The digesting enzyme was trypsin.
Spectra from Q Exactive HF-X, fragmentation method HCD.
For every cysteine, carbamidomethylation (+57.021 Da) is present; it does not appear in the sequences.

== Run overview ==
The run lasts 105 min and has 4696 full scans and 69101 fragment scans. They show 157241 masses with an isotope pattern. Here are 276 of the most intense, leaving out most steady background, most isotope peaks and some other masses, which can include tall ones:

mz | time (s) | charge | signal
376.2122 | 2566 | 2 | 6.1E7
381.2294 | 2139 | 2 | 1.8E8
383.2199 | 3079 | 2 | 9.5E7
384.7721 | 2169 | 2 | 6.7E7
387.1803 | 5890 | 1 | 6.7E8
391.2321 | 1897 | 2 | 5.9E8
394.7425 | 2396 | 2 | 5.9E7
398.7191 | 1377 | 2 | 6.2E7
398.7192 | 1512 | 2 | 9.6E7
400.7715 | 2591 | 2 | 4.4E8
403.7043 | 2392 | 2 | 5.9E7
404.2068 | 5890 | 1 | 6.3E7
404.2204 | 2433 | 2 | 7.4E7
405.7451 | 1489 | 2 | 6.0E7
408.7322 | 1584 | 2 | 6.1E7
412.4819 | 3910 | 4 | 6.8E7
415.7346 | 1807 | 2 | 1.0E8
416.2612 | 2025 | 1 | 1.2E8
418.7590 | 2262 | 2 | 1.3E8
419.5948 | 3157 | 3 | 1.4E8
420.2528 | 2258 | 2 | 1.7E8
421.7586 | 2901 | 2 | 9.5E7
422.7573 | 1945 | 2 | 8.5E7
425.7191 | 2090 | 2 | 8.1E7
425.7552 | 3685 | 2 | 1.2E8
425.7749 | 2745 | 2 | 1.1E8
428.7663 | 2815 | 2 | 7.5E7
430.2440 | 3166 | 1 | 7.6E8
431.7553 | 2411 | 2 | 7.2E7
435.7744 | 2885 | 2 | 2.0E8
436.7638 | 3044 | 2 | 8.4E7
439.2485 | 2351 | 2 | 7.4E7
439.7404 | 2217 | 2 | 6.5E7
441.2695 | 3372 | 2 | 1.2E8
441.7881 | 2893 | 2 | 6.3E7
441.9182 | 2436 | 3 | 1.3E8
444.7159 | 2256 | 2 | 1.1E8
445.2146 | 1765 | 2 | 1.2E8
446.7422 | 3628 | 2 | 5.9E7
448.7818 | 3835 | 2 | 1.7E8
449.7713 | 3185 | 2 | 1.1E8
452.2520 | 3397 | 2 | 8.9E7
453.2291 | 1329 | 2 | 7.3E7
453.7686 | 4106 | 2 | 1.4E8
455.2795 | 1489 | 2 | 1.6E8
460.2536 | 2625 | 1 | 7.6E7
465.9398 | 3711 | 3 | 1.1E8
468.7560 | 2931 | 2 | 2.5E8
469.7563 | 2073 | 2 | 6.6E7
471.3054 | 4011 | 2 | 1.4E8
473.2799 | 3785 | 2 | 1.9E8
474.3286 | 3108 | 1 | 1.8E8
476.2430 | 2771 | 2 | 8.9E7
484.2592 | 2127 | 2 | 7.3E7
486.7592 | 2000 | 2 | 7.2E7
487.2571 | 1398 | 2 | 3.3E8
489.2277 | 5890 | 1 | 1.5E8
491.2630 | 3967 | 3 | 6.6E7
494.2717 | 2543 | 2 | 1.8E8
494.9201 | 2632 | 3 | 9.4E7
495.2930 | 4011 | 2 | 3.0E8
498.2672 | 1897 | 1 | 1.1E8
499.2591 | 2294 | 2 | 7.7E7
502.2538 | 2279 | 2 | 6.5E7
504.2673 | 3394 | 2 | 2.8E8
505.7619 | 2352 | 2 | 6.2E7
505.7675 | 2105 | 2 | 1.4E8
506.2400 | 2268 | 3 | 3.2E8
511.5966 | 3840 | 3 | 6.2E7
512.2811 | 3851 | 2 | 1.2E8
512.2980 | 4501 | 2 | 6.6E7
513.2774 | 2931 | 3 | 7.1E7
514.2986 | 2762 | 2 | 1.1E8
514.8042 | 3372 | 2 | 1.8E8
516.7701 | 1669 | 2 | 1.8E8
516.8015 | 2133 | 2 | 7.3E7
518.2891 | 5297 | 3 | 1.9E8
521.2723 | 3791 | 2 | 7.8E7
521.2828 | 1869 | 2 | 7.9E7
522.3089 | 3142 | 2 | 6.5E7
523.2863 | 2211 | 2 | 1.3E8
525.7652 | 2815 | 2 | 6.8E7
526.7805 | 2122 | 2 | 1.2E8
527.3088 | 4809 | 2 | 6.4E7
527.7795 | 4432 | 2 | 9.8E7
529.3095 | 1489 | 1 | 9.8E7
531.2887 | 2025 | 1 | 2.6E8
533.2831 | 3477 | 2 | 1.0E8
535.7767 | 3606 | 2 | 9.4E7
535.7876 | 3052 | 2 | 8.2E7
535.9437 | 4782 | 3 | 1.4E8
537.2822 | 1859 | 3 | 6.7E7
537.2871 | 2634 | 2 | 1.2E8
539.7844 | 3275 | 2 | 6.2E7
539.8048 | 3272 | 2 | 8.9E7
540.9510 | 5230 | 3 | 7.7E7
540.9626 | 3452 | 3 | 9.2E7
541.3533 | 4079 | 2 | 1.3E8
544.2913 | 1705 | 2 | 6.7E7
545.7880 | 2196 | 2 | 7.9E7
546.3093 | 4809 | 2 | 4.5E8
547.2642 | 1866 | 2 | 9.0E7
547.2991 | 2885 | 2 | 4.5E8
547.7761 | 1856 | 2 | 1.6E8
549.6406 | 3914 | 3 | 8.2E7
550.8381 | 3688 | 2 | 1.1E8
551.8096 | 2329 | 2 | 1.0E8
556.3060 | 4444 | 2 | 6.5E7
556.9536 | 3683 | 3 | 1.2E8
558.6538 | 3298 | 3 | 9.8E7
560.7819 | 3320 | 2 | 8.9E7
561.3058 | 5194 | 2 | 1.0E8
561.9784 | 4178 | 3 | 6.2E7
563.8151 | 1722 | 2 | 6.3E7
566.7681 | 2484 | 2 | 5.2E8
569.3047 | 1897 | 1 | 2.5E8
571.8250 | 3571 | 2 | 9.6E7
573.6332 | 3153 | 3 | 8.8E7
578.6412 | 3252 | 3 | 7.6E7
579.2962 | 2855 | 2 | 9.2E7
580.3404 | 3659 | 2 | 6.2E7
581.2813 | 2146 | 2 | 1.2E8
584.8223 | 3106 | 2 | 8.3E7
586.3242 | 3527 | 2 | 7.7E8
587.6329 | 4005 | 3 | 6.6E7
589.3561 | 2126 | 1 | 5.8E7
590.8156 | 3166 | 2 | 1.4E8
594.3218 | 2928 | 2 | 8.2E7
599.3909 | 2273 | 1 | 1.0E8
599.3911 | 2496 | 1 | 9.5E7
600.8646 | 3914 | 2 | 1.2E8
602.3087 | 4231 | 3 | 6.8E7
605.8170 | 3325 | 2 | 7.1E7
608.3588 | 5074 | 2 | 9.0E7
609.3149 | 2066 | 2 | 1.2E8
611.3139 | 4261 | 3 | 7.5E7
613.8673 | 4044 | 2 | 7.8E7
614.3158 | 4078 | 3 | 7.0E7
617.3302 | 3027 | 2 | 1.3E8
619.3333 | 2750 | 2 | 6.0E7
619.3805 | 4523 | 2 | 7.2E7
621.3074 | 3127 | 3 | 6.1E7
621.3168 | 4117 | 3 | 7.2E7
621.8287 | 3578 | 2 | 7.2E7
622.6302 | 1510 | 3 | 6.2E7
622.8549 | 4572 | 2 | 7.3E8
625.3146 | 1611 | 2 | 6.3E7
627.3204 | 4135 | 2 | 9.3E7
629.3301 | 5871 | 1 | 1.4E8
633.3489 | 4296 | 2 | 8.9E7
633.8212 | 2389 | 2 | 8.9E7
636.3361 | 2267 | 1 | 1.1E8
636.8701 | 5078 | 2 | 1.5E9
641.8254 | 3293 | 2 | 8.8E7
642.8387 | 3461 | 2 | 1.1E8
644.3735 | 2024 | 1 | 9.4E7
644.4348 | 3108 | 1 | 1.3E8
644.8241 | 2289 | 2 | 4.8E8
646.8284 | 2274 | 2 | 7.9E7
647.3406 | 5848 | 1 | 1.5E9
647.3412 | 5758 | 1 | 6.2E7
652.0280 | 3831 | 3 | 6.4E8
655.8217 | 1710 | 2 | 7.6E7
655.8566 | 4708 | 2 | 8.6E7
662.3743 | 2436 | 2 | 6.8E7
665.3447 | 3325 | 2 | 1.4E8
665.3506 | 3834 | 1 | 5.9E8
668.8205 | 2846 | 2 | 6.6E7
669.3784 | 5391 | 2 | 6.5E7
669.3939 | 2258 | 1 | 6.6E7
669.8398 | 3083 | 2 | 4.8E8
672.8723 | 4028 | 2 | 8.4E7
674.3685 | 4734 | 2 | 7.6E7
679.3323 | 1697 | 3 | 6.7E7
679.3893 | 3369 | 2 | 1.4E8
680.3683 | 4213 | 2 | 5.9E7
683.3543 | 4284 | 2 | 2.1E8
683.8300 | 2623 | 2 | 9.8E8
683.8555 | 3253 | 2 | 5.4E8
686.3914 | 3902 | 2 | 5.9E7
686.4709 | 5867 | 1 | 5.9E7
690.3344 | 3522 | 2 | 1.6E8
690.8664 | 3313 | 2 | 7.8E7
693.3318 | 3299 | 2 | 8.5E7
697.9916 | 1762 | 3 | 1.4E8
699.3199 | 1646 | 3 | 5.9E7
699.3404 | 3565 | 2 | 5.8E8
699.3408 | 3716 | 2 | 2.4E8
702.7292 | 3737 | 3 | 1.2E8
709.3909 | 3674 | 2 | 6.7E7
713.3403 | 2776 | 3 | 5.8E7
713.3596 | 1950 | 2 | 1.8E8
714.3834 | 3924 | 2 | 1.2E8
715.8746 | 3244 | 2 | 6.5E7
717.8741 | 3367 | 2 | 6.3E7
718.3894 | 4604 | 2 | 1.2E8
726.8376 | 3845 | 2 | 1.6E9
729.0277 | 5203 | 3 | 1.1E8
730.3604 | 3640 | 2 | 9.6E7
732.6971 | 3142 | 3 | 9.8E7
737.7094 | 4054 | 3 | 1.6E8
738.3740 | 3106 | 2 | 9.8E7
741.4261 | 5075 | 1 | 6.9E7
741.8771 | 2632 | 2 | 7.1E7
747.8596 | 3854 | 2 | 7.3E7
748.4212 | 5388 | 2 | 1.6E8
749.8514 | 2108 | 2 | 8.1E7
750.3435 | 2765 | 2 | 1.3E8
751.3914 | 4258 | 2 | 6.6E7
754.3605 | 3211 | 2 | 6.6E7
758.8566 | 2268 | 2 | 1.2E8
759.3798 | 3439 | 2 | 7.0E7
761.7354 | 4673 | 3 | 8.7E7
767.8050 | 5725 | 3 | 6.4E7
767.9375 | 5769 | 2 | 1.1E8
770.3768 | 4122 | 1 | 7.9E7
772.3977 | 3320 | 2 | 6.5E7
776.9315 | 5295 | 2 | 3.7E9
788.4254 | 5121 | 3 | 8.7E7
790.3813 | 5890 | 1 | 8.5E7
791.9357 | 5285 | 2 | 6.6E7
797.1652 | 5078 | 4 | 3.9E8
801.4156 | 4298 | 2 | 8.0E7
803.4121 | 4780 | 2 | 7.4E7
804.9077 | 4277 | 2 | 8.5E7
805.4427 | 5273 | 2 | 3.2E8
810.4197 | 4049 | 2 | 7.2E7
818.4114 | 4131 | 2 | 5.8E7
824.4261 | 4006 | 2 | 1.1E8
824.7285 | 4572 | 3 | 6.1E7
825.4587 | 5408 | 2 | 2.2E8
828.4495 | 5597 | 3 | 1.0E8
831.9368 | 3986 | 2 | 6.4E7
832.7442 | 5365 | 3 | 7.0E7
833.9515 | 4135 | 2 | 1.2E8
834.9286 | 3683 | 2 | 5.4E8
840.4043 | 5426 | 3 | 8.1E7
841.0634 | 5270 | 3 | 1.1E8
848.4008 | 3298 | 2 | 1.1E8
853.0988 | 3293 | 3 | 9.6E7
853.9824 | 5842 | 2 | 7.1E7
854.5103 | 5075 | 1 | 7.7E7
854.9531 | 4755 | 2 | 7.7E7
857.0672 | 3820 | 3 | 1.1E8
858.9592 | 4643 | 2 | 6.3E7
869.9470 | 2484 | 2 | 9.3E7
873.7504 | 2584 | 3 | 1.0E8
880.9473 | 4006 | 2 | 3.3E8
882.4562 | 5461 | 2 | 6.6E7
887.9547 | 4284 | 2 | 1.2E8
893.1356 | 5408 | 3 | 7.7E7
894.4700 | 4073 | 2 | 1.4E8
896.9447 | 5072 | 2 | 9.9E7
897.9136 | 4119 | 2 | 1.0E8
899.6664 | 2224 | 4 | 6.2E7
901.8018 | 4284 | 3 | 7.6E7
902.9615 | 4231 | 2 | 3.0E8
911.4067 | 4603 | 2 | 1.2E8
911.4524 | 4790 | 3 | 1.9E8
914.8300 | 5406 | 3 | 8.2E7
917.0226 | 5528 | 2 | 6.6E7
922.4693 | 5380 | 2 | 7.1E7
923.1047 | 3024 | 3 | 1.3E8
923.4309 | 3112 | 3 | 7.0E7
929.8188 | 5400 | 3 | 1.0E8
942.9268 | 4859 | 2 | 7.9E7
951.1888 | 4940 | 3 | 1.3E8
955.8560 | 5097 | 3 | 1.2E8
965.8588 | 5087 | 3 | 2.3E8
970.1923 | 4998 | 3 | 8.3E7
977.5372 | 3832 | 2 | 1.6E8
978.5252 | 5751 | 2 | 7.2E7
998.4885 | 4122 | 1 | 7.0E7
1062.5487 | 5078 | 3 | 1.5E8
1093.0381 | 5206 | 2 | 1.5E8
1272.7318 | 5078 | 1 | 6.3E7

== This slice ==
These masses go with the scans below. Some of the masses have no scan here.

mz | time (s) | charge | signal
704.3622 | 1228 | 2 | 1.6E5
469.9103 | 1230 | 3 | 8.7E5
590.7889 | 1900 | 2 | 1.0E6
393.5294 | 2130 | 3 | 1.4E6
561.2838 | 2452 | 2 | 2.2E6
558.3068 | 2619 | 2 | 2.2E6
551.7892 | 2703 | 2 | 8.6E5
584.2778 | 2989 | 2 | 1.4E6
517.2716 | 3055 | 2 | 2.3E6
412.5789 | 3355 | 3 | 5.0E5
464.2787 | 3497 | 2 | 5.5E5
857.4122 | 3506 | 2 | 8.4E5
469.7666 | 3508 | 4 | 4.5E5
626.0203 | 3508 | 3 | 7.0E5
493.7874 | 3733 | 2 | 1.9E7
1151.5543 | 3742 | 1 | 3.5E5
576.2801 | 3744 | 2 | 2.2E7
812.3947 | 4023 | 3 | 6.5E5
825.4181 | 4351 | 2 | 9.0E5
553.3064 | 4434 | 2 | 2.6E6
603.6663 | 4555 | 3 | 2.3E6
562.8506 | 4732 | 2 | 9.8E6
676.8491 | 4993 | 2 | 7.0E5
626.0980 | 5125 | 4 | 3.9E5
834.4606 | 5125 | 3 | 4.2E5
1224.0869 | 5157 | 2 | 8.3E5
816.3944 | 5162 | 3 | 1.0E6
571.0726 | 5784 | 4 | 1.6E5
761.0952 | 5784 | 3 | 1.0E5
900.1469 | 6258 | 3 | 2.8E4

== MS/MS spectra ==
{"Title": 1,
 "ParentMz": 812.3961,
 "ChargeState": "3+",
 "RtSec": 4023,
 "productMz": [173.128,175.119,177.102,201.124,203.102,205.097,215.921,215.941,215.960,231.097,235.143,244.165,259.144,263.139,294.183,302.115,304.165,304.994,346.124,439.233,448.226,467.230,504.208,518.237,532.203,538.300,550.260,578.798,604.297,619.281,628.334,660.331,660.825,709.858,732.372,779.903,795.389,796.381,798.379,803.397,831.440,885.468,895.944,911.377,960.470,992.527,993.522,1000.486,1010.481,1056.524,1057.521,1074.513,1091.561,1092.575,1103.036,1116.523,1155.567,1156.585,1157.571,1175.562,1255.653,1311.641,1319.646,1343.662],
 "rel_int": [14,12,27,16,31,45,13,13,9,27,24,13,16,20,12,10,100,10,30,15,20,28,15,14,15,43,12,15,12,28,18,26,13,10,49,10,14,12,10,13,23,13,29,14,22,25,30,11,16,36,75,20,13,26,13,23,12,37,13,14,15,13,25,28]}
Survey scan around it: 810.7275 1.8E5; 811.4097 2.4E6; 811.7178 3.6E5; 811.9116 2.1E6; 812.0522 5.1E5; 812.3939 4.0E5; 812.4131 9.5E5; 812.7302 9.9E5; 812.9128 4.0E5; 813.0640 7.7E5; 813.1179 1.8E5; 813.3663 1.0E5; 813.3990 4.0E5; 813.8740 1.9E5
Best candidate: unidentified

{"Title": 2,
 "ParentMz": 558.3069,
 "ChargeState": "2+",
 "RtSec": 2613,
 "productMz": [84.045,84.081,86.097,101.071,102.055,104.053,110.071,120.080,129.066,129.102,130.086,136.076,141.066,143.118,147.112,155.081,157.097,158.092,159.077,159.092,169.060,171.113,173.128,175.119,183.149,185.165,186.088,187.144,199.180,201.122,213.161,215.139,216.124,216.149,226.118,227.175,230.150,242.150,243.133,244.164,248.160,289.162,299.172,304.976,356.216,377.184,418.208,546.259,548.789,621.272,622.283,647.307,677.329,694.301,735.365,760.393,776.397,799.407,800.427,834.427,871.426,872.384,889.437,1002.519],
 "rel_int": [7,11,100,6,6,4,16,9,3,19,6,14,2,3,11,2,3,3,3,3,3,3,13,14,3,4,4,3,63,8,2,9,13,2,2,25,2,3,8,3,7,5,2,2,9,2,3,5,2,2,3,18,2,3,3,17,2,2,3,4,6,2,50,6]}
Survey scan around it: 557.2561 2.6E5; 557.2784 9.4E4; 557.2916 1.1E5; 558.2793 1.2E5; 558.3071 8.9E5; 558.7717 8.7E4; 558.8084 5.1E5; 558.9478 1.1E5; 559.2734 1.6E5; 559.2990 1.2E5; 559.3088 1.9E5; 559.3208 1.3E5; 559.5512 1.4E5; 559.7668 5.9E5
Best candidate: IIELTQENR, 99%
Explained peaks: Imm-E-H2O at 84.045, Imm-L/I at 86.097, Imm-Q at 101.071, Imm-E at 102.055, y1-NH3 at 158.092, y1 at 175.119, int(LT-CO) at 187.144, a2 at 199.180, int(LT) at 215.139, b2 at 227.175, int(IE) at 243.133, y2 at 289.162, b3 at 356.216, y3 at 418.208, y4 at 546.259, y5 at 647.307, y6 at 760.393, y7-H2O at 871.426, y7 at 889.437, y8 at 1002.519

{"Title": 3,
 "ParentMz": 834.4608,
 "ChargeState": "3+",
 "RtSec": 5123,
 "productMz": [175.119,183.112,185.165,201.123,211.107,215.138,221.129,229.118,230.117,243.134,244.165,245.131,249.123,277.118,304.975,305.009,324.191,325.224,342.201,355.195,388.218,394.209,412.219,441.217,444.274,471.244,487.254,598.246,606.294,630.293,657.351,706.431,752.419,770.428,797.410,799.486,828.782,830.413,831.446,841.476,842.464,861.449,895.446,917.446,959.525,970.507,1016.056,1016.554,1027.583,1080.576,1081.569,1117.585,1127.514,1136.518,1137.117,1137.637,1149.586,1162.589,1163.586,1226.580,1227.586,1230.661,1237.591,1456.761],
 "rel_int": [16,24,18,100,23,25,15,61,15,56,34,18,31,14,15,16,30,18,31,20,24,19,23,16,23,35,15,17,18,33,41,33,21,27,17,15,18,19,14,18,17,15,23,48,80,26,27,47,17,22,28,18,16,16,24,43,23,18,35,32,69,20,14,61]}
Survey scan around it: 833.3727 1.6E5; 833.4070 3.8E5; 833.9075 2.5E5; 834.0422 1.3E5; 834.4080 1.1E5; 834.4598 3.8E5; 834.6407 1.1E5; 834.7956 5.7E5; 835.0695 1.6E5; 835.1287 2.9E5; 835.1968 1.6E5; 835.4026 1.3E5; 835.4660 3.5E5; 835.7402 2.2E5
Best candidate: EVIELPVKHPELFEALGIDQPK, 99%
Explained peaks: a2 at 201.123, b2-H2O at 211.107, int(IE-CO) at 215.138, b2 at 229.118, int(IE) at 243.134, y2 at 244.165, int(FE-CO) at 249.123, int(FE) at 277.118, b3-H2O at 324.191, int(PVK) at 325.224, b3 at 342.201, y3-NH3 at 355.195, b4 at 471.244, y4 at 487.254, y6 at 657.351, y7-H2O at 752.419, y7 at 770.428, y14^2 at 797.410, p-NH3^3 at 828.782, y8 at 841.476, y15^2 at 861.449, y17^2 at 959.525, y9 at 970.507, y18^2 at 1016.056, y18^2 M+1 at 1016.554, b9-H2O at 1027.583, y19^2 at 1080.576, y10 at 1117.585, y20^2 at 1137.117, y11 at 1230.661, y13 at 1456.761

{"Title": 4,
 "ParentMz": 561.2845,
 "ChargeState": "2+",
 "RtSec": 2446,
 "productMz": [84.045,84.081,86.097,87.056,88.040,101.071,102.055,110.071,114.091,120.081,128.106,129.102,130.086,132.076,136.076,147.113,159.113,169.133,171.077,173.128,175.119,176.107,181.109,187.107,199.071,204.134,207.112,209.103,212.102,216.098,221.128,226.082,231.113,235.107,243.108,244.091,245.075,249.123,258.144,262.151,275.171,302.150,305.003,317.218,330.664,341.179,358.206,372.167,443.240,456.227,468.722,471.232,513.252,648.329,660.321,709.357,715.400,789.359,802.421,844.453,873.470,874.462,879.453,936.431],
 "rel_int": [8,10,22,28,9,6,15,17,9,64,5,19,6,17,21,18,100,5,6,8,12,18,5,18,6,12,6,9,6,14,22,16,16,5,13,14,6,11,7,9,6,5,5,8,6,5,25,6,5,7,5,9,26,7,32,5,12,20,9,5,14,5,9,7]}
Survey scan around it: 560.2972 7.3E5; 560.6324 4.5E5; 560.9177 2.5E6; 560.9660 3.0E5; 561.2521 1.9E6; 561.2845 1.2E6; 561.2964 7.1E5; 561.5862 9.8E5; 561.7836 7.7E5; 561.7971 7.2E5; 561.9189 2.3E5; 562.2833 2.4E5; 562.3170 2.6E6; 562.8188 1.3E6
Best candidate: NQGLFTADQK, 90%
Explained peaks: Imm-Q-NH3 at 84.045, Imm-K-NH3 at 84.081, Imm-L/I at 86.097, a1 at 87.056, Imm-D at 88.040, Imm-Q at 101.071, Imm-F at 120.081, y1-H2O at 129.102, y1-NH3 at 130.086, y1 at 147.113, b2-NH3 at 226.082, b2 at 243.108, y2-NH3 at 258.144, y2 at 275.171, y6 at 709.357, y8 at 879.453

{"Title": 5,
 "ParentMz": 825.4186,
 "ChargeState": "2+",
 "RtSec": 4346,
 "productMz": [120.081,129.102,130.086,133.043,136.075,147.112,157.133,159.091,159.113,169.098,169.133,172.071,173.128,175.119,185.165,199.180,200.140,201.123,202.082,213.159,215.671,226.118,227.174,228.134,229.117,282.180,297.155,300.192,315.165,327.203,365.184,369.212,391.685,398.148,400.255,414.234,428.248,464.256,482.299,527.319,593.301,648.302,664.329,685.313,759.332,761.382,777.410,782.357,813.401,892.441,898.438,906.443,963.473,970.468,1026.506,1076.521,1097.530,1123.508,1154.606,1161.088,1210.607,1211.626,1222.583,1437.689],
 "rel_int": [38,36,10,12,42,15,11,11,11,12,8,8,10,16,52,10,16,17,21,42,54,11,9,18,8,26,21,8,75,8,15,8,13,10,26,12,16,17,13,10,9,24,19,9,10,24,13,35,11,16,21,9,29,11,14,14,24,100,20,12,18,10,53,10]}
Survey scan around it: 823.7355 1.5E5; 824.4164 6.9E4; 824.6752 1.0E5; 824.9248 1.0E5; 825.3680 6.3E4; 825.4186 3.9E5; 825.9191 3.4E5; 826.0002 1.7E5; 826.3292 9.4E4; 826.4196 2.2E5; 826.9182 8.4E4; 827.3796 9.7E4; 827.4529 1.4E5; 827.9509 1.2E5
Best candidate: ISNLVCADIAEVSMK, 99%
Explained peaks: y1-H2O at 129.102, y1-NH3 at 130.086, Imm-C(cam) at 133.043, y1 at 147.112, a2 at 173.128, b2 at 201.123, b3-H2O at 297.155, b3 at 315.165, int(NLV) at 327.203, y3 at 365.184, a4 at 400.255, int(SNLV) at 414.234, b4 at 428.248, y4 at 464.256, b5 at 527.319, y5 at 593.301, y6 at 664.329, y7 at 777.410, y8 at 892.441, y9 at 963.473, y10 at 1123.508, y11 at 1222.583

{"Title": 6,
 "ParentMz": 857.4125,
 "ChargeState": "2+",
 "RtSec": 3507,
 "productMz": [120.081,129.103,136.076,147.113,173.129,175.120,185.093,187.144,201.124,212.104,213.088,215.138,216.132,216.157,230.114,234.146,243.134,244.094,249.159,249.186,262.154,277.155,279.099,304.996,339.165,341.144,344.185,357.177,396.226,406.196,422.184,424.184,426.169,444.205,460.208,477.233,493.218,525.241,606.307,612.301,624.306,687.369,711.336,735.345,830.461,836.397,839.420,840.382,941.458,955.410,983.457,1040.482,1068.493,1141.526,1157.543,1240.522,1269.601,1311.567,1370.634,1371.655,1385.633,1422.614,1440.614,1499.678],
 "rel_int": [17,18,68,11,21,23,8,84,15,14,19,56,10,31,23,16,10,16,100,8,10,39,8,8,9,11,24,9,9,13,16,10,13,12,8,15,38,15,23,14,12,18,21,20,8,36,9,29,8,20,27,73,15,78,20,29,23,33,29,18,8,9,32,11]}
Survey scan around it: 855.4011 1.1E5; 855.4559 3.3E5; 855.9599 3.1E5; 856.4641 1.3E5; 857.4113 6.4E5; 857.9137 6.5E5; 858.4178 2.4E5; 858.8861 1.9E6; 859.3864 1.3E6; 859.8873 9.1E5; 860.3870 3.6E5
Best candidate: TLETQTGFTE[+14.0157]VACSR, 65%
Explained peaks: Imm-F at 120.081, y1 at 175.120, a2 at 187.144, b2 at 215.138, y2 at 262.154, b3 at 344.185, y3 at 422.184, y4 at 493.218, y6 at 735.345, y7 at 836.397, y8 at 983.457, y9 at 1040.482, y10 at 1141.526, y11 at 1269.601, y12 at 1370.634, y13 at 1499.678

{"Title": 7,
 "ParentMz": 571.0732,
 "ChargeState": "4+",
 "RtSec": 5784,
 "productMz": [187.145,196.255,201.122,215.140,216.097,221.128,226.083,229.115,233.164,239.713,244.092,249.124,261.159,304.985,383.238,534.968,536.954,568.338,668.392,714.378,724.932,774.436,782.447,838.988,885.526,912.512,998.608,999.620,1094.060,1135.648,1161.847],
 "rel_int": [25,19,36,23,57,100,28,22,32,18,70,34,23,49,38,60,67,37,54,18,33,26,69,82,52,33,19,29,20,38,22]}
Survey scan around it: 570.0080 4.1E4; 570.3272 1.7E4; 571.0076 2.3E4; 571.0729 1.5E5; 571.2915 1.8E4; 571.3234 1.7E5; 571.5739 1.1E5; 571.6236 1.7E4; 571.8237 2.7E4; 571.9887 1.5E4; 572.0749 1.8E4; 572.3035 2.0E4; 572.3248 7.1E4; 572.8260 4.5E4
Best candidate: NELTFLDLTVHLIQNLNRK, 99%
Explained peaks: int(LT-CO) at 187.145, int(TV) at 201.122, int(LT) at 215.140, a2 at 216.097, b2-H2O at 226.083, int(LD) at 229.115, int(FL-CO) at 233.164, b2 at 244.092, int(FL) at 261.159, y9^2 at 568.338, y11^2 at 668.392, y12^2 at 724.932, y13^2 at 782.447, y14^2 at 838.988, y7 at 885.526, y15^2 at 912.512, y8 at 998.608, y9 at 1135.648

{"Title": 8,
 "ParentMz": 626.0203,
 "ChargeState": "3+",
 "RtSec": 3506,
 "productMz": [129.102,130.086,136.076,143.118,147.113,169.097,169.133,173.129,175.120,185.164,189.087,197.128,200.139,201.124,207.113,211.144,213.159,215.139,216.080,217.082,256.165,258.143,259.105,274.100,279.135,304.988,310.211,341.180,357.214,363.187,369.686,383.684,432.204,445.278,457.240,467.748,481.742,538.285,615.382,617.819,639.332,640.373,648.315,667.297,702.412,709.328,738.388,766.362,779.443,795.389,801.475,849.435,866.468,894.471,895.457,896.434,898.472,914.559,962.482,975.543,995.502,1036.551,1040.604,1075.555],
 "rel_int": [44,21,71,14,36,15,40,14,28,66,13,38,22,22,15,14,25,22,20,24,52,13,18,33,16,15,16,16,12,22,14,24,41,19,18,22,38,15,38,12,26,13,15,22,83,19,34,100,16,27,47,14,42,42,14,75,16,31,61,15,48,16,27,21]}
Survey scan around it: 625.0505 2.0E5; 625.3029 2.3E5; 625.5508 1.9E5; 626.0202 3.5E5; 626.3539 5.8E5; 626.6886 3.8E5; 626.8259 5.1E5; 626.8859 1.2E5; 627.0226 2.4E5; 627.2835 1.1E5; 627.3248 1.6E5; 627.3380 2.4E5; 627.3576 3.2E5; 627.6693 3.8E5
Best candidate: AYTHHGVPVIVSGIAQVK, 99%
Explained peaks: y1-H2O at 129.102, y1-NH3 at 130.086, Imm-Y at 136.076, y1 at 147.113, a2 at 207.113, int(SGI) at 258.143, int(PVI) at 310.211, y3-NH3 at 357.214, b7^2 at 383.684, b8^2 at 432.204, y4 at 445.278, b9^2 at 481.742, b10^2 at 538.285, y6 at 615.382, b6 at 667.297, y7 at 702.412, b7 at 766.362, y8 at 801.475, y9 at 914.559, b9 at 962.482, b10 at 1075.555

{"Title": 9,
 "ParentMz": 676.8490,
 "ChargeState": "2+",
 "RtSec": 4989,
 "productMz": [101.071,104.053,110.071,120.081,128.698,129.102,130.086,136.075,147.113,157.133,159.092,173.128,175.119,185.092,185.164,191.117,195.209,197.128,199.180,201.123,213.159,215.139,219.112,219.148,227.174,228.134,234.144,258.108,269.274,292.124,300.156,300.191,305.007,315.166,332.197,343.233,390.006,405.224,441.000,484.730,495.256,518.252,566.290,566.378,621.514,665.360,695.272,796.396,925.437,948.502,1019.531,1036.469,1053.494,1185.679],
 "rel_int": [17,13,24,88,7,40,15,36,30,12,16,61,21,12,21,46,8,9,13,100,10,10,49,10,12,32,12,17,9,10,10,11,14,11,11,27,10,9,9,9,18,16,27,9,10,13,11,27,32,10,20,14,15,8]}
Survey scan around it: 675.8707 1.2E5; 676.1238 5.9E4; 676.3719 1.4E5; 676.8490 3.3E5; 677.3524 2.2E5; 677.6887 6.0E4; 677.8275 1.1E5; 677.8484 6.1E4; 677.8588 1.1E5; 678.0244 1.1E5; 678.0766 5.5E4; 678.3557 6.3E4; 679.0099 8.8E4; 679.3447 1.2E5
Best candidate: SLVQEMVANFSK, 99%
Explained peaks: Imm-Q at 101.071, Imm-M at 104.053, Imm-F at 120.081, y1-H2O at 129.102, y1-NH3 at 130.086, y1 at 147.113, a2 at 173.128, int(LV-CO) at 185.164, b2 at 201.123, int(LV) at 213.159, int(VQ) at 228.134, y2 at 234.144, int(QE) at 258.108, b3 at 300.191, y4 at 495.256, y9-H2O^2 at 518.252, y5 at 566.290, y6 at 665.360, y7 at 796.396, y8 at 925.437, y9-NH3 at 1036.469, y9 at 1053.494

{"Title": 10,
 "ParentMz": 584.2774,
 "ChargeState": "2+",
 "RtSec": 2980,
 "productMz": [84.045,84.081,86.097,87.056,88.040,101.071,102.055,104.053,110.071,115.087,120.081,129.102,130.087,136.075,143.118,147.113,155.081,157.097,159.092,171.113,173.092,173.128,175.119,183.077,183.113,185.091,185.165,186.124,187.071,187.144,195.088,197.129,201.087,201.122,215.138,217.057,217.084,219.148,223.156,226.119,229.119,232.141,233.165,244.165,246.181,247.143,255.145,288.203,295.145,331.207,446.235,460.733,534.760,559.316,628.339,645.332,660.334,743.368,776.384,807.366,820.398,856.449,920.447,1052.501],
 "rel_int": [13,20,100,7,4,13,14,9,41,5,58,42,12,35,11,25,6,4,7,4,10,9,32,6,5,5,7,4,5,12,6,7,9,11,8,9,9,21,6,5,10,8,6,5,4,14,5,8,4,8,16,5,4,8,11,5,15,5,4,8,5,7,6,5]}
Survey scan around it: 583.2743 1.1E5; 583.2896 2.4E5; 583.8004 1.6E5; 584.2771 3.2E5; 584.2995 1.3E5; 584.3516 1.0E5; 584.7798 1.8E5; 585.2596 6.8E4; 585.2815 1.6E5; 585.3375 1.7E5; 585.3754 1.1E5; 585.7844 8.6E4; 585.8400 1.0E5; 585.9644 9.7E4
Best candidate: EAFNM[+15.9949]IDVGR, 99%
Explained peaks: Imm-E-H2O at 84.045, Imm-L/I at 86.097, Imm-N at 87.056, Imm-D at 88.040, a1 at 102.055, Imm-M at 104.053, Imm-F at 120.081, a2 at 173.092, y1 at 175.119, b2-H2O at 183.077, b2 at 201.087, y2 at 232.141, y3 at 331.207, y4 at 446.235, y5 at 559.316, y7 at 820.398

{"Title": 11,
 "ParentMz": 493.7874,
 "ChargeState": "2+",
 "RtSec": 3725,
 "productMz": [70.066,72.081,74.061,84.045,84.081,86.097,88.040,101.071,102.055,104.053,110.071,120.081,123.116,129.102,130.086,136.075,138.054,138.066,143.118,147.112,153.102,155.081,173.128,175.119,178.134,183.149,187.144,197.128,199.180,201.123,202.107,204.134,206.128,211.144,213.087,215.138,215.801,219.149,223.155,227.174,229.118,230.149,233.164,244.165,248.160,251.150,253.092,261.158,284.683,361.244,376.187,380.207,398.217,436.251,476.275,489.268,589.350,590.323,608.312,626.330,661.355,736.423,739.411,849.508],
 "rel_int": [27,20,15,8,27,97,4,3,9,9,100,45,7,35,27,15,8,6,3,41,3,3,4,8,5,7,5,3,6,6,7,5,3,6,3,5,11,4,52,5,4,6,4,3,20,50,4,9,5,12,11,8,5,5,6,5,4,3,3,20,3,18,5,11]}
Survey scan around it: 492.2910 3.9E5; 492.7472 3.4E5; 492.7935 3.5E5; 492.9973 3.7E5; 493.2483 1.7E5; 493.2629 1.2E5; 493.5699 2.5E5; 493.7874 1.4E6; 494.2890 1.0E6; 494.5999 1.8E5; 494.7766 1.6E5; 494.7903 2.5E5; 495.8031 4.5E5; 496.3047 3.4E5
Best candidate: HLFLDLTK, 99%
Explained peaks: Imm-T at 74.061, Imm-K-NH3 at 84.081, Imm-L/I at 86.097, Imm-D at 88.040, Imm-H at 110.071, Imm-F at 120.081, y1-H2O at 129.102, y1-NH3 at 130.086, y1 at 147.112, int(LT-CO) at 187.144, int(LT-H2O) at 197.128, int(LD-CO) at 201.123, int(LT) at 215.138, a2 at 223.155, int(LD) at 229.118, y2-H2O at 230.149, int(LF-CO) at 233.164, y2 at 248.160, b2 at 251.150, int(LF) at 261.158, y3 at 361.244, int(FLD) at 376.187, b3-H2O at 380.207, b3 at 398.217, y4 at 476.275, int(LFLD) at 489.268, y5 at 589.350, b5-H2O at 608.312, b5 at 626.330, y6 at 736.423, b6 at 739.411, y7 at 849.508

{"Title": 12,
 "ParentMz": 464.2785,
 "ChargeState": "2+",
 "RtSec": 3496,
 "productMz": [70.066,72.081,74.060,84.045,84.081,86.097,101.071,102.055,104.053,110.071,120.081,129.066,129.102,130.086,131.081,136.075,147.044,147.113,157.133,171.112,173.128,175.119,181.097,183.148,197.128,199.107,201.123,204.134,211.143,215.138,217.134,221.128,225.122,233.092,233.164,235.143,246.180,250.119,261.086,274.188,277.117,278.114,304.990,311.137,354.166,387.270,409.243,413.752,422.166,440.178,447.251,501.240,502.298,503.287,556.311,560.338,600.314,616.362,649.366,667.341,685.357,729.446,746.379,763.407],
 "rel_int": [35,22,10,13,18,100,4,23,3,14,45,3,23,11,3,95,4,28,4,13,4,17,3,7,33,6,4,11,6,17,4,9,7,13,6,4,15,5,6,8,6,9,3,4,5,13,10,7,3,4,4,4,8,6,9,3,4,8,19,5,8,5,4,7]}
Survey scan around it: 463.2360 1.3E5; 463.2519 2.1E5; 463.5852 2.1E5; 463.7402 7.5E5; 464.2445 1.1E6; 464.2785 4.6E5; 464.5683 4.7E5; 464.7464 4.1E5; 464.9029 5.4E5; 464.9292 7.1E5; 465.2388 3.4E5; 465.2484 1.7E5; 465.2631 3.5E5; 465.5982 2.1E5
Best candidate: TPLLALDGK, 99%
Explained peaks: Imm-P at 70.066, a1 at 74.060, Imm-K-NH3 at 84.081, Imm-L/I at 86.097, y1-H2O at 129.102, y1-NH3 at 130.086, y1 at 147.113, a2 at 171.112, b2-H2O at 181.097, b2 at 199.107, y2 at 204.134, y8^2 at 413.752, y5 at 503.287, y6 at 616.362, y7 at 729.446

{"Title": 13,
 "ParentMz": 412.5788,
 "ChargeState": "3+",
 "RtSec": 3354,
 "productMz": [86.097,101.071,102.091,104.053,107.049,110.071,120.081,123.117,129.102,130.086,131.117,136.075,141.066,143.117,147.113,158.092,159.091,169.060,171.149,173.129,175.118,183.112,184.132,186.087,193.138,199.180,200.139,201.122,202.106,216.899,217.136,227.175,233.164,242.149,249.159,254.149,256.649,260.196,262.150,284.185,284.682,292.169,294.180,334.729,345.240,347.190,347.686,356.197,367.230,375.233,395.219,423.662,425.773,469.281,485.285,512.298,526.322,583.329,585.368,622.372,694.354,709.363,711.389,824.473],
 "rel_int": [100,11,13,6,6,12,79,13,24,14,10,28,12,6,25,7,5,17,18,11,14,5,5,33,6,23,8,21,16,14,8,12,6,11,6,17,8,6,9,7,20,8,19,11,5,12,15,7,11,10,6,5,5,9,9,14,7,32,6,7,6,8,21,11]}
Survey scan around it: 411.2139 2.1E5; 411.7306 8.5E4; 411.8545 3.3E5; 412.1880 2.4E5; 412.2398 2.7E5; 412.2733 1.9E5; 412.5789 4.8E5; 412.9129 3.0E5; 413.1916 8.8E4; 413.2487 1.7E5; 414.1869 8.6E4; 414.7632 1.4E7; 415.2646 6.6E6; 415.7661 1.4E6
Best candidate: ANLLLQAHLSR, 99%
Explained peaks: Imm-L/I at 86.097, Imm-Q at 101.071, Imm-H at 110.071, a2 at 158.092, b2-NH3 at 169.060, y1 at 175.118, b2 at 186.087, y4^2 at 256.649, y2 at 262.150, y5^2 at 292.169, y6-H2O^2 at 347.190, y6-NH3^2 at 347.686, y6^2 at 356.197, y3 at 375.233, y8^2 at 469.281, y5 at 583.329, y6-NH3 at 694.354, y6 at 711.389, y7 at 824.473

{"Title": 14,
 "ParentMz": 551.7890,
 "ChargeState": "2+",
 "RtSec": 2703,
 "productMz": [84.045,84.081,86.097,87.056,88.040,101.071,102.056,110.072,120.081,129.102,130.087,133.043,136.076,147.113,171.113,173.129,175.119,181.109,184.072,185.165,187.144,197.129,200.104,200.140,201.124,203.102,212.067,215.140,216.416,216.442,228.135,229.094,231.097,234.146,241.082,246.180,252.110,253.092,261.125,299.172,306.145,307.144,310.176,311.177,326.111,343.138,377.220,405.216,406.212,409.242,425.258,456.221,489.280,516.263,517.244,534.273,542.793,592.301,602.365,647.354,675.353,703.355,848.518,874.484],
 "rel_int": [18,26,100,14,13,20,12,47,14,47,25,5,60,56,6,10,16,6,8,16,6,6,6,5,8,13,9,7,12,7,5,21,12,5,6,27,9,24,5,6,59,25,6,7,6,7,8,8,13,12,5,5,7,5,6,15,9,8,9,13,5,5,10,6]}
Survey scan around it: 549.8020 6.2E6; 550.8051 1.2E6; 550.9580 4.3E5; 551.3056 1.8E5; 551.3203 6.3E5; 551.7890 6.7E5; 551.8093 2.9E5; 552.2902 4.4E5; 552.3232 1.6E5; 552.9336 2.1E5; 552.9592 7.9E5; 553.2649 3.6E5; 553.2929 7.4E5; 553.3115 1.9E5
Best candidate: NNNLLQVCK, 99%
Explained peaks: Imm-Q-NH3 at 84.045, Imm-K-NH3 at 84.081, Imm-L/I at 86.097, a1 at 87.056, Imm-Q at 101.071, y1-H2O at 129.102, y1-NH3 at 130.087, Imm-C(cam) at 133.043, y1 at 147.113, b2-NH3 at 212.067, b2 at 229.094, y2 at 307.144, b3-NH3 at 326.111, b3 at 343.138, y3 at 406.212, b4 at 456.221, y4-H2O at 516.263, y4-NH3 at 517.244, y4 at 534.273, y5 at 647.354, y7 at 874.484

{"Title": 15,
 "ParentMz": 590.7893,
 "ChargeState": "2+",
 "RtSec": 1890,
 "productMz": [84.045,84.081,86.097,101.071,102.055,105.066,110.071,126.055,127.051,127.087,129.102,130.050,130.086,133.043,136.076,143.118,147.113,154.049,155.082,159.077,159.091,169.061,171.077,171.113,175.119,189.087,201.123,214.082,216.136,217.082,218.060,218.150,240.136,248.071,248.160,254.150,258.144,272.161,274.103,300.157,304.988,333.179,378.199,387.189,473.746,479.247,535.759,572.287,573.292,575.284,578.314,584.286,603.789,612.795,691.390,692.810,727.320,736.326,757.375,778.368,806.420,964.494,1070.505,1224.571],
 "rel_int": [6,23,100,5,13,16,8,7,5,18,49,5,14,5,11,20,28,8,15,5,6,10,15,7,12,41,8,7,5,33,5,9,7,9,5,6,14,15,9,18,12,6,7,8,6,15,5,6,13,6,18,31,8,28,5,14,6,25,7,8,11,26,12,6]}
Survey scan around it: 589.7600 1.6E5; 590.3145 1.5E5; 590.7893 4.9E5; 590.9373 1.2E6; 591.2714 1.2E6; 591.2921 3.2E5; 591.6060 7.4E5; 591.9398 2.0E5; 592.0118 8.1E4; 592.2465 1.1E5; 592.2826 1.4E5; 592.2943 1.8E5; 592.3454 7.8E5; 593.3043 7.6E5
Best candidate: SEGTDIVTSSGK, 99%
Explained peaks: Imm-E-H2O at 84.045, Imm-K-NH3 at 84.081, Imm-L/I at 86.097, Imm-E at 102.055, y1-H2O at 129.102, y1-NH3 at 130.086, y1 at 147.113, a2 at 189.087, b2 at 217.082, b3 at 274.103, y4 at 378.199, int(GTDI) at 387.189, y10-H2O^2 at 473.746, y5 at 479.247, y6 at 578.314, y8 at 806.420, y10 at 964.494

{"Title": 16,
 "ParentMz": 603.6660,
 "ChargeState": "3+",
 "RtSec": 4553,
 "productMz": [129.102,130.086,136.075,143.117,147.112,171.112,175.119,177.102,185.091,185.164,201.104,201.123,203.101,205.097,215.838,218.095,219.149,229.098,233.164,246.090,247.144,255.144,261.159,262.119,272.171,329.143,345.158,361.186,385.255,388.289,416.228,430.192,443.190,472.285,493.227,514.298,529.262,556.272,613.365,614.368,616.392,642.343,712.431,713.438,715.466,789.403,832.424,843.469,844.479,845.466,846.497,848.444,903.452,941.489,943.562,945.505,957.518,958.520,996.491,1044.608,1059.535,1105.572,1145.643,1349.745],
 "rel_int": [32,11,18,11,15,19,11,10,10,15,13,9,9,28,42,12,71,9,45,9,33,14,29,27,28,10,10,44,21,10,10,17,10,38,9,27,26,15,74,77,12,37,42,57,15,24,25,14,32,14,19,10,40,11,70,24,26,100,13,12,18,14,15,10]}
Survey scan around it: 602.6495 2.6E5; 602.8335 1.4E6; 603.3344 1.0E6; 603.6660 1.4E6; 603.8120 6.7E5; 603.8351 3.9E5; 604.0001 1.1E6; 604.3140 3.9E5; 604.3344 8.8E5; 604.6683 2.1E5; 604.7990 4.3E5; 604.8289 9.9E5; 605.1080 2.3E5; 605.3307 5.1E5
Best candidate: no confident match

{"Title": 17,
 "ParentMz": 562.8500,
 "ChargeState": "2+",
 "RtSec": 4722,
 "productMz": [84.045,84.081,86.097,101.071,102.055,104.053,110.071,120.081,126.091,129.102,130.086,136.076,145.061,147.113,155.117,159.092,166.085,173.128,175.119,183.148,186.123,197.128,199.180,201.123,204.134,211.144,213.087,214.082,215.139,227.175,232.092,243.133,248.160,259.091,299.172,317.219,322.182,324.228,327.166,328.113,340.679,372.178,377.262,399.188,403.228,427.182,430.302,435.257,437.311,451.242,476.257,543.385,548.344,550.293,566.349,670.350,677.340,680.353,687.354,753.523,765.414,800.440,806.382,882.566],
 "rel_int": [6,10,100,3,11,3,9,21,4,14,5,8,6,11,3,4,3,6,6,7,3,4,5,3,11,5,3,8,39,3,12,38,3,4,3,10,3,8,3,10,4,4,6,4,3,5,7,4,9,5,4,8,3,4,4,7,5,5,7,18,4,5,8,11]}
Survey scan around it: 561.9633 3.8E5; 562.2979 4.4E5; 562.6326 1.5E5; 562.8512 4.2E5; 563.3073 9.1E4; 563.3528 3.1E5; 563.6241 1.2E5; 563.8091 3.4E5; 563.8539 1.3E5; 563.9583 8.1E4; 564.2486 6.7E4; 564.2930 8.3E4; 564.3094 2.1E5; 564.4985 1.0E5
Best candidate: LEEPILLLGK, 99%
Explained peaks: Imm-E-H2O at 84.045, Imm-K-NH3 at 84.081, Imm-L/I at 86.097, Imm-E at 102.055, y1-H2O at 129.102, y1-NH3 at 130.086, y1 at 147.113, int(PI-CO) at 183.148, y2-H2O at 186.123, int(IL-CO) at 199.180, y2 at 204.134, int(PI) at 211.144, a2 at 215.139, int(IL) at 227.175, b2 at 243.133, int(EE) at 259.091, y3 at 317.219, int(PIL) at 324.228, b3 at 372.178, y7^2 at 377.262, y4 at 430.302, int(PILL) at 437.311, y5 at 543.385, y7 at 753.523, y8 at 882.566
Probably co-isolated: SGSLPDDVLLHFAGAGK (3+, m/z 561.96): b2 at 145.061, b3 at 232.092, y5 at 403.228, y7 at 687.354, y8 at 800.440

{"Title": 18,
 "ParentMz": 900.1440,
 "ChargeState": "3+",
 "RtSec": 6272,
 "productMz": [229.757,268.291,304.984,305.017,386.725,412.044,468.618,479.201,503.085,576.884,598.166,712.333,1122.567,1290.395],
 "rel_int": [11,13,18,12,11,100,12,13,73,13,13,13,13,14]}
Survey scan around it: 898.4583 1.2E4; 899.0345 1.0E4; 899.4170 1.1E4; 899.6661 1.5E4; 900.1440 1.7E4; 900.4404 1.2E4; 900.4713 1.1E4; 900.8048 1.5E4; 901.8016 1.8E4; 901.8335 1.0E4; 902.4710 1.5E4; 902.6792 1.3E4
Best candidate: no peptide assigned

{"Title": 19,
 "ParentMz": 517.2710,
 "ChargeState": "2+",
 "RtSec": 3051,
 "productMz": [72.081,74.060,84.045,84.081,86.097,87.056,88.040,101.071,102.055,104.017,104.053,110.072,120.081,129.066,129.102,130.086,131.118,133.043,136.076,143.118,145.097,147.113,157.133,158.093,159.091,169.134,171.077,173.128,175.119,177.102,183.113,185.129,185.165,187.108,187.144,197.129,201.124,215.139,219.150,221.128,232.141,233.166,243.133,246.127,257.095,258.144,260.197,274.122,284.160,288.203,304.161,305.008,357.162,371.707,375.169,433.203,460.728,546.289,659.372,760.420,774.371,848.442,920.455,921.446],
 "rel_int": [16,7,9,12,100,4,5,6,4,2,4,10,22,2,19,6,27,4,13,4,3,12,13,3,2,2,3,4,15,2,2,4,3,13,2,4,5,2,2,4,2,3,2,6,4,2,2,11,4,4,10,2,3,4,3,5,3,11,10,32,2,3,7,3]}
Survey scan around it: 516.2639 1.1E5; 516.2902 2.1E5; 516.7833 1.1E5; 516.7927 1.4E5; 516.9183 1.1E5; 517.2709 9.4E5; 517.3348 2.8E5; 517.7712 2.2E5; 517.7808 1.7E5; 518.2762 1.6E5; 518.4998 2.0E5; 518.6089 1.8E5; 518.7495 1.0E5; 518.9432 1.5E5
Best candidate: LCTLLEER, 99%
Explained peaks: Imm-T at 74.060, Imm-E-H2O at 84.045, Imm-L/I at 86.097, Imm-E at 102.055, Imm-C(cam) at 133.043, y1-NH3 at 158.093, y1 at 175.119, int(TL-CO) at 187.144, int(TL-H2O) at 197.129, int(TL) at 215.139, int(LE) at 243.133, a2 at 246.127, b2 at 274.122, y2 at 304.161, b3-H2O at 357.162, y6-H2O^2 at 371.707, b3 at 375.169, y3 at 433.203, y7^2 at 460.728, y4 at 546.289, y5 at 659.372, y6 at 760.420, y7 at 920.455

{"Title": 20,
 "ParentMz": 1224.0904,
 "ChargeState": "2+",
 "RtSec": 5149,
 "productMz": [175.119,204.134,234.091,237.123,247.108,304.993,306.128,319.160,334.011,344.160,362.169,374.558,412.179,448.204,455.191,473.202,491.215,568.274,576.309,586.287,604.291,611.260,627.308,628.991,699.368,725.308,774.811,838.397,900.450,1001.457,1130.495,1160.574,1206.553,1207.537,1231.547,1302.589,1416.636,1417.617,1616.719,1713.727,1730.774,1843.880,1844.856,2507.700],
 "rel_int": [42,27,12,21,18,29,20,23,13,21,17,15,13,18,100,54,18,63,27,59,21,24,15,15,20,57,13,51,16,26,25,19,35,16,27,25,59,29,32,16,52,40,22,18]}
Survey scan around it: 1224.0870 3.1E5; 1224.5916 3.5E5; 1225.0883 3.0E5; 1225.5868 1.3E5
Best candidate: EPYTLLNSINATEYLNYEDGK, 99%
Explained peaks: y2 at 204.134, y3 at 319.160, a3 at 362.169, y4 at 448.204, b4-H2O at 473.202, b4 at 491.215, b5-H2O at 586.287, b5 at 604.291, y5 at 611.260, b6-H2O at 699.368, y6 at 725.308, y7 at 838.397, b8-H2O at 900.450, y8 at 1001.457, y9 at 1130.495, y10 at 1231.547, y11 at 1302.589, y12 at 1416.636, y14 at 1616.719, y15-NH3 at 1713.727, y15 at 1730.774, y16 at 1843.880

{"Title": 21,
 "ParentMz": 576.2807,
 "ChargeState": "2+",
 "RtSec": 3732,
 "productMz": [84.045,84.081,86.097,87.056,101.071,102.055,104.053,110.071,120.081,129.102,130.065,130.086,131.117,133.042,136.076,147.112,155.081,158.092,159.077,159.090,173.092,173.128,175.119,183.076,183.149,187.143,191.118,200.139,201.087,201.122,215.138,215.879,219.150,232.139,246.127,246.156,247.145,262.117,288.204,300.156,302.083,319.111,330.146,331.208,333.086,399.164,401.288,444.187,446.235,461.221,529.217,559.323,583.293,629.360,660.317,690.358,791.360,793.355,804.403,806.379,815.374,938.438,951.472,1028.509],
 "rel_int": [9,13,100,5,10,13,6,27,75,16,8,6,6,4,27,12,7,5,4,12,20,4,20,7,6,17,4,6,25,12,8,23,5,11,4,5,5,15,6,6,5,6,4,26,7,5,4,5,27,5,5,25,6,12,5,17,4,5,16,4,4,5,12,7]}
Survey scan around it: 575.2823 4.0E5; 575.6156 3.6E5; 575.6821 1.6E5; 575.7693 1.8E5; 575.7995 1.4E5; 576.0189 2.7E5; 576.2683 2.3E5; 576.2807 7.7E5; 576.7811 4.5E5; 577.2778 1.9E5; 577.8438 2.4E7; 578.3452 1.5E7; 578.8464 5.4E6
Relative to scan 10, this peptide measures about 15.99 Da lighter. Recurring here: that scan's b2, y1, y2, y3, y4 and y5. Shifted by that mass: that scan's y7 to 804.403.
Best candidate: EAFNMIDVGR, 99%
Explained peaks: Imm-E-H2O at 84.045, Imm-L/I at 86.097, Imm-N at 87.056, a1 at 102.055, Imm-M at 104.053, Imm-F at 120.081, y1-NH3 at 158.092, a2 at 173.092, y1 at 175.119, b2-H2O at 183.076, b2 at 201.087, y2 at 232.139, int(FN) at 262.117, b3-H2O at 330.146, y3 at 331.208, b4-H2O at 444.187, y4 at 446.235, y5 at 559.323, y6 at 690.358, y7 at 804.403, y8 at 951.472

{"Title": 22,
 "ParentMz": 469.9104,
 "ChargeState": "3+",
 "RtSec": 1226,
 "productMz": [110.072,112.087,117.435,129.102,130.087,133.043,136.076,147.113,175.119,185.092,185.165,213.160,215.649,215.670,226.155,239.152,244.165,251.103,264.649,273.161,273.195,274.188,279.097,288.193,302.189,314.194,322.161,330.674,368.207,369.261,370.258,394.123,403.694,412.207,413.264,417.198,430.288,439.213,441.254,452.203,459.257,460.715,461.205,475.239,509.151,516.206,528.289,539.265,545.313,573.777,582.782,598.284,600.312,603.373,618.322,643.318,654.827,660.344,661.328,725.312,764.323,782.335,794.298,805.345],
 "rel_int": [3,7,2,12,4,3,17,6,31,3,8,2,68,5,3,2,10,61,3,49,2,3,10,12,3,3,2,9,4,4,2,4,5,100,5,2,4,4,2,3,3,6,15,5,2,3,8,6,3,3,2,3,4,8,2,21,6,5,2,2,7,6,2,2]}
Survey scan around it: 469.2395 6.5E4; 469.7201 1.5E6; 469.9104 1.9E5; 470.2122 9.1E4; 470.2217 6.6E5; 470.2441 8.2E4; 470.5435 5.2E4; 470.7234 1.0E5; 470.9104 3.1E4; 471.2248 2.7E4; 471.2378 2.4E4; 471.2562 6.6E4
Best candidate: VLRPHCGEAGSPK, 90%
Explained peaks: Imm-H at 110.072, Imm-R-NH3 at 112.087, y1-H2O at 129.102, y1-NH3 at 130.087, Imm-C(cam) at 133.043, y1 at 147.113, a2 at 185.165, b2 at 213.160, y2-H2O at 226.155, y2 at 244.165, b5^2 at 302.189, b3 at 369.261, y5 at 459.257, b8^2 at 475.239, b10^2 at 539.265, b11-H2O^2 at 573.777, b11^2 at 582.782, y11^2 at 598.284, b5 at 603.373, y12^2 at 654.827, y8 at 805.345

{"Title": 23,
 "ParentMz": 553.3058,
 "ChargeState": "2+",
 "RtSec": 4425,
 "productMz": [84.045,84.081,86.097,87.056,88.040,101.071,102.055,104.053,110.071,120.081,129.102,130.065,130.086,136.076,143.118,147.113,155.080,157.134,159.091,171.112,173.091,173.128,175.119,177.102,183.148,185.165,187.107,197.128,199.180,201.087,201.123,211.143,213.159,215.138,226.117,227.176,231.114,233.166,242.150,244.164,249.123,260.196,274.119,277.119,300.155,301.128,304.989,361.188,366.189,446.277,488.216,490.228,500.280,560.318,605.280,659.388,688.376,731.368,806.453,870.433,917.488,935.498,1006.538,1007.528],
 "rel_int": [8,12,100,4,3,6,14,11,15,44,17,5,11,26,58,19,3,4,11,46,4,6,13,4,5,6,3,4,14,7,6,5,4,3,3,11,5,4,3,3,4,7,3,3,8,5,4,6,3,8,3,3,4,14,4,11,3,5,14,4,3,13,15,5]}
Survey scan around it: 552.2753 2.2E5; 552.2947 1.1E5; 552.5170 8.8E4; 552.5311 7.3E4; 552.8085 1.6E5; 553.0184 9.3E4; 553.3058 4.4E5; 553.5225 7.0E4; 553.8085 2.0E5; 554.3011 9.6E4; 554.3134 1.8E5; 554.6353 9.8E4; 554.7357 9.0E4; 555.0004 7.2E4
Best candidate: VAEFVNWIK, 99%
Explained peaks: Imm-E-H2O at 84.045, Imm-K-NH3 at 84.081, Imm-L/I at 86.097, Imm-N at 87.056, Imm-E at 102.055, Imm-F at 120.081, y1-H2O at 129.102, y1-NH3 at 130.086, a2 at 143.118, y1 at 147.113, Imm-W at 159.091, b2 at 171.112, int(AE-CO) at 173.091, int(AE) at 201.087, int(EF-CO) at 249.123, y2 at 260.196, int(EF) at 277.119, b3 at 300.155, int(NW) at 301.128, int(FVN) at 361.188, y3 at 446.277, int(EFVN) at 490.228, y4 at 560.318, y5 at 659.388, y6 at 806.453, y7-H2O at 917.488, y7 at 935.498, y8 at 1006.538

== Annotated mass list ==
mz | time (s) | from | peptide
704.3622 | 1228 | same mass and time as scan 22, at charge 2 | VLRPHCGEAGSPK
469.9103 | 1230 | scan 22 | VLRPHCGEAGSPK
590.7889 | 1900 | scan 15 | SEGTDIVTSSGK
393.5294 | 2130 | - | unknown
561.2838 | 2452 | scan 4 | NQGLFTADQK
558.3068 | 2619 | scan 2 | IIELTQENR
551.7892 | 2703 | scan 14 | NNNLLQVCK
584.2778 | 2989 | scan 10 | EAFNM[+15.9949]IDVGR
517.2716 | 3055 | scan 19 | LCTLLEER
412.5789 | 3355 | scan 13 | ANLLLQAHLSR
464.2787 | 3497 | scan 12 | TPLLALDGK
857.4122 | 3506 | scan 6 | TLETQTGFTE[+14.0157]VACSR (uncertain)
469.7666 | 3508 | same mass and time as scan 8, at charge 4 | AYTHHGVPVIVSGIAQVK
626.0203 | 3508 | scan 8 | AYTHHGVPVIVSGIAQVK
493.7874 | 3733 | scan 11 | HLFLDLTK
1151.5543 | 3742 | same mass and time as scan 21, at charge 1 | EAFNMIDVGR
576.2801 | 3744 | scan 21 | EAFNMIDVGR
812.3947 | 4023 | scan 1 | unknown
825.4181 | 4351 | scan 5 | ISNLVCADIAEVSMK
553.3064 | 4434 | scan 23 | VAEFVNWIK
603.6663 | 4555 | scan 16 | unknown
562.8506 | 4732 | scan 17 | LEEPILLLGK
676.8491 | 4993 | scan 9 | SLVQEMVANFSK
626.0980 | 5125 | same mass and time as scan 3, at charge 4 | EVIELPVKHPELFEALGIDQPK
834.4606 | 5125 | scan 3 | EVIELPVKHPELFEALGIDQPK
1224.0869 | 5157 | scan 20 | EPYTLLNSINATEYLNYEDGK
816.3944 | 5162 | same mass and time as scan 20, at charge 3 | EPYTLLNSINATEYLNYEDGK
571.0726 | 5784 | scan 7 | NELTFLDLTVHLIQNLNRK
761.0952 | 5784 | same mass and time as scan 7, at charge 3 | NELTFLDLTVHLIQNLNRK
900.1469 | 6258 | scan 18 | unknown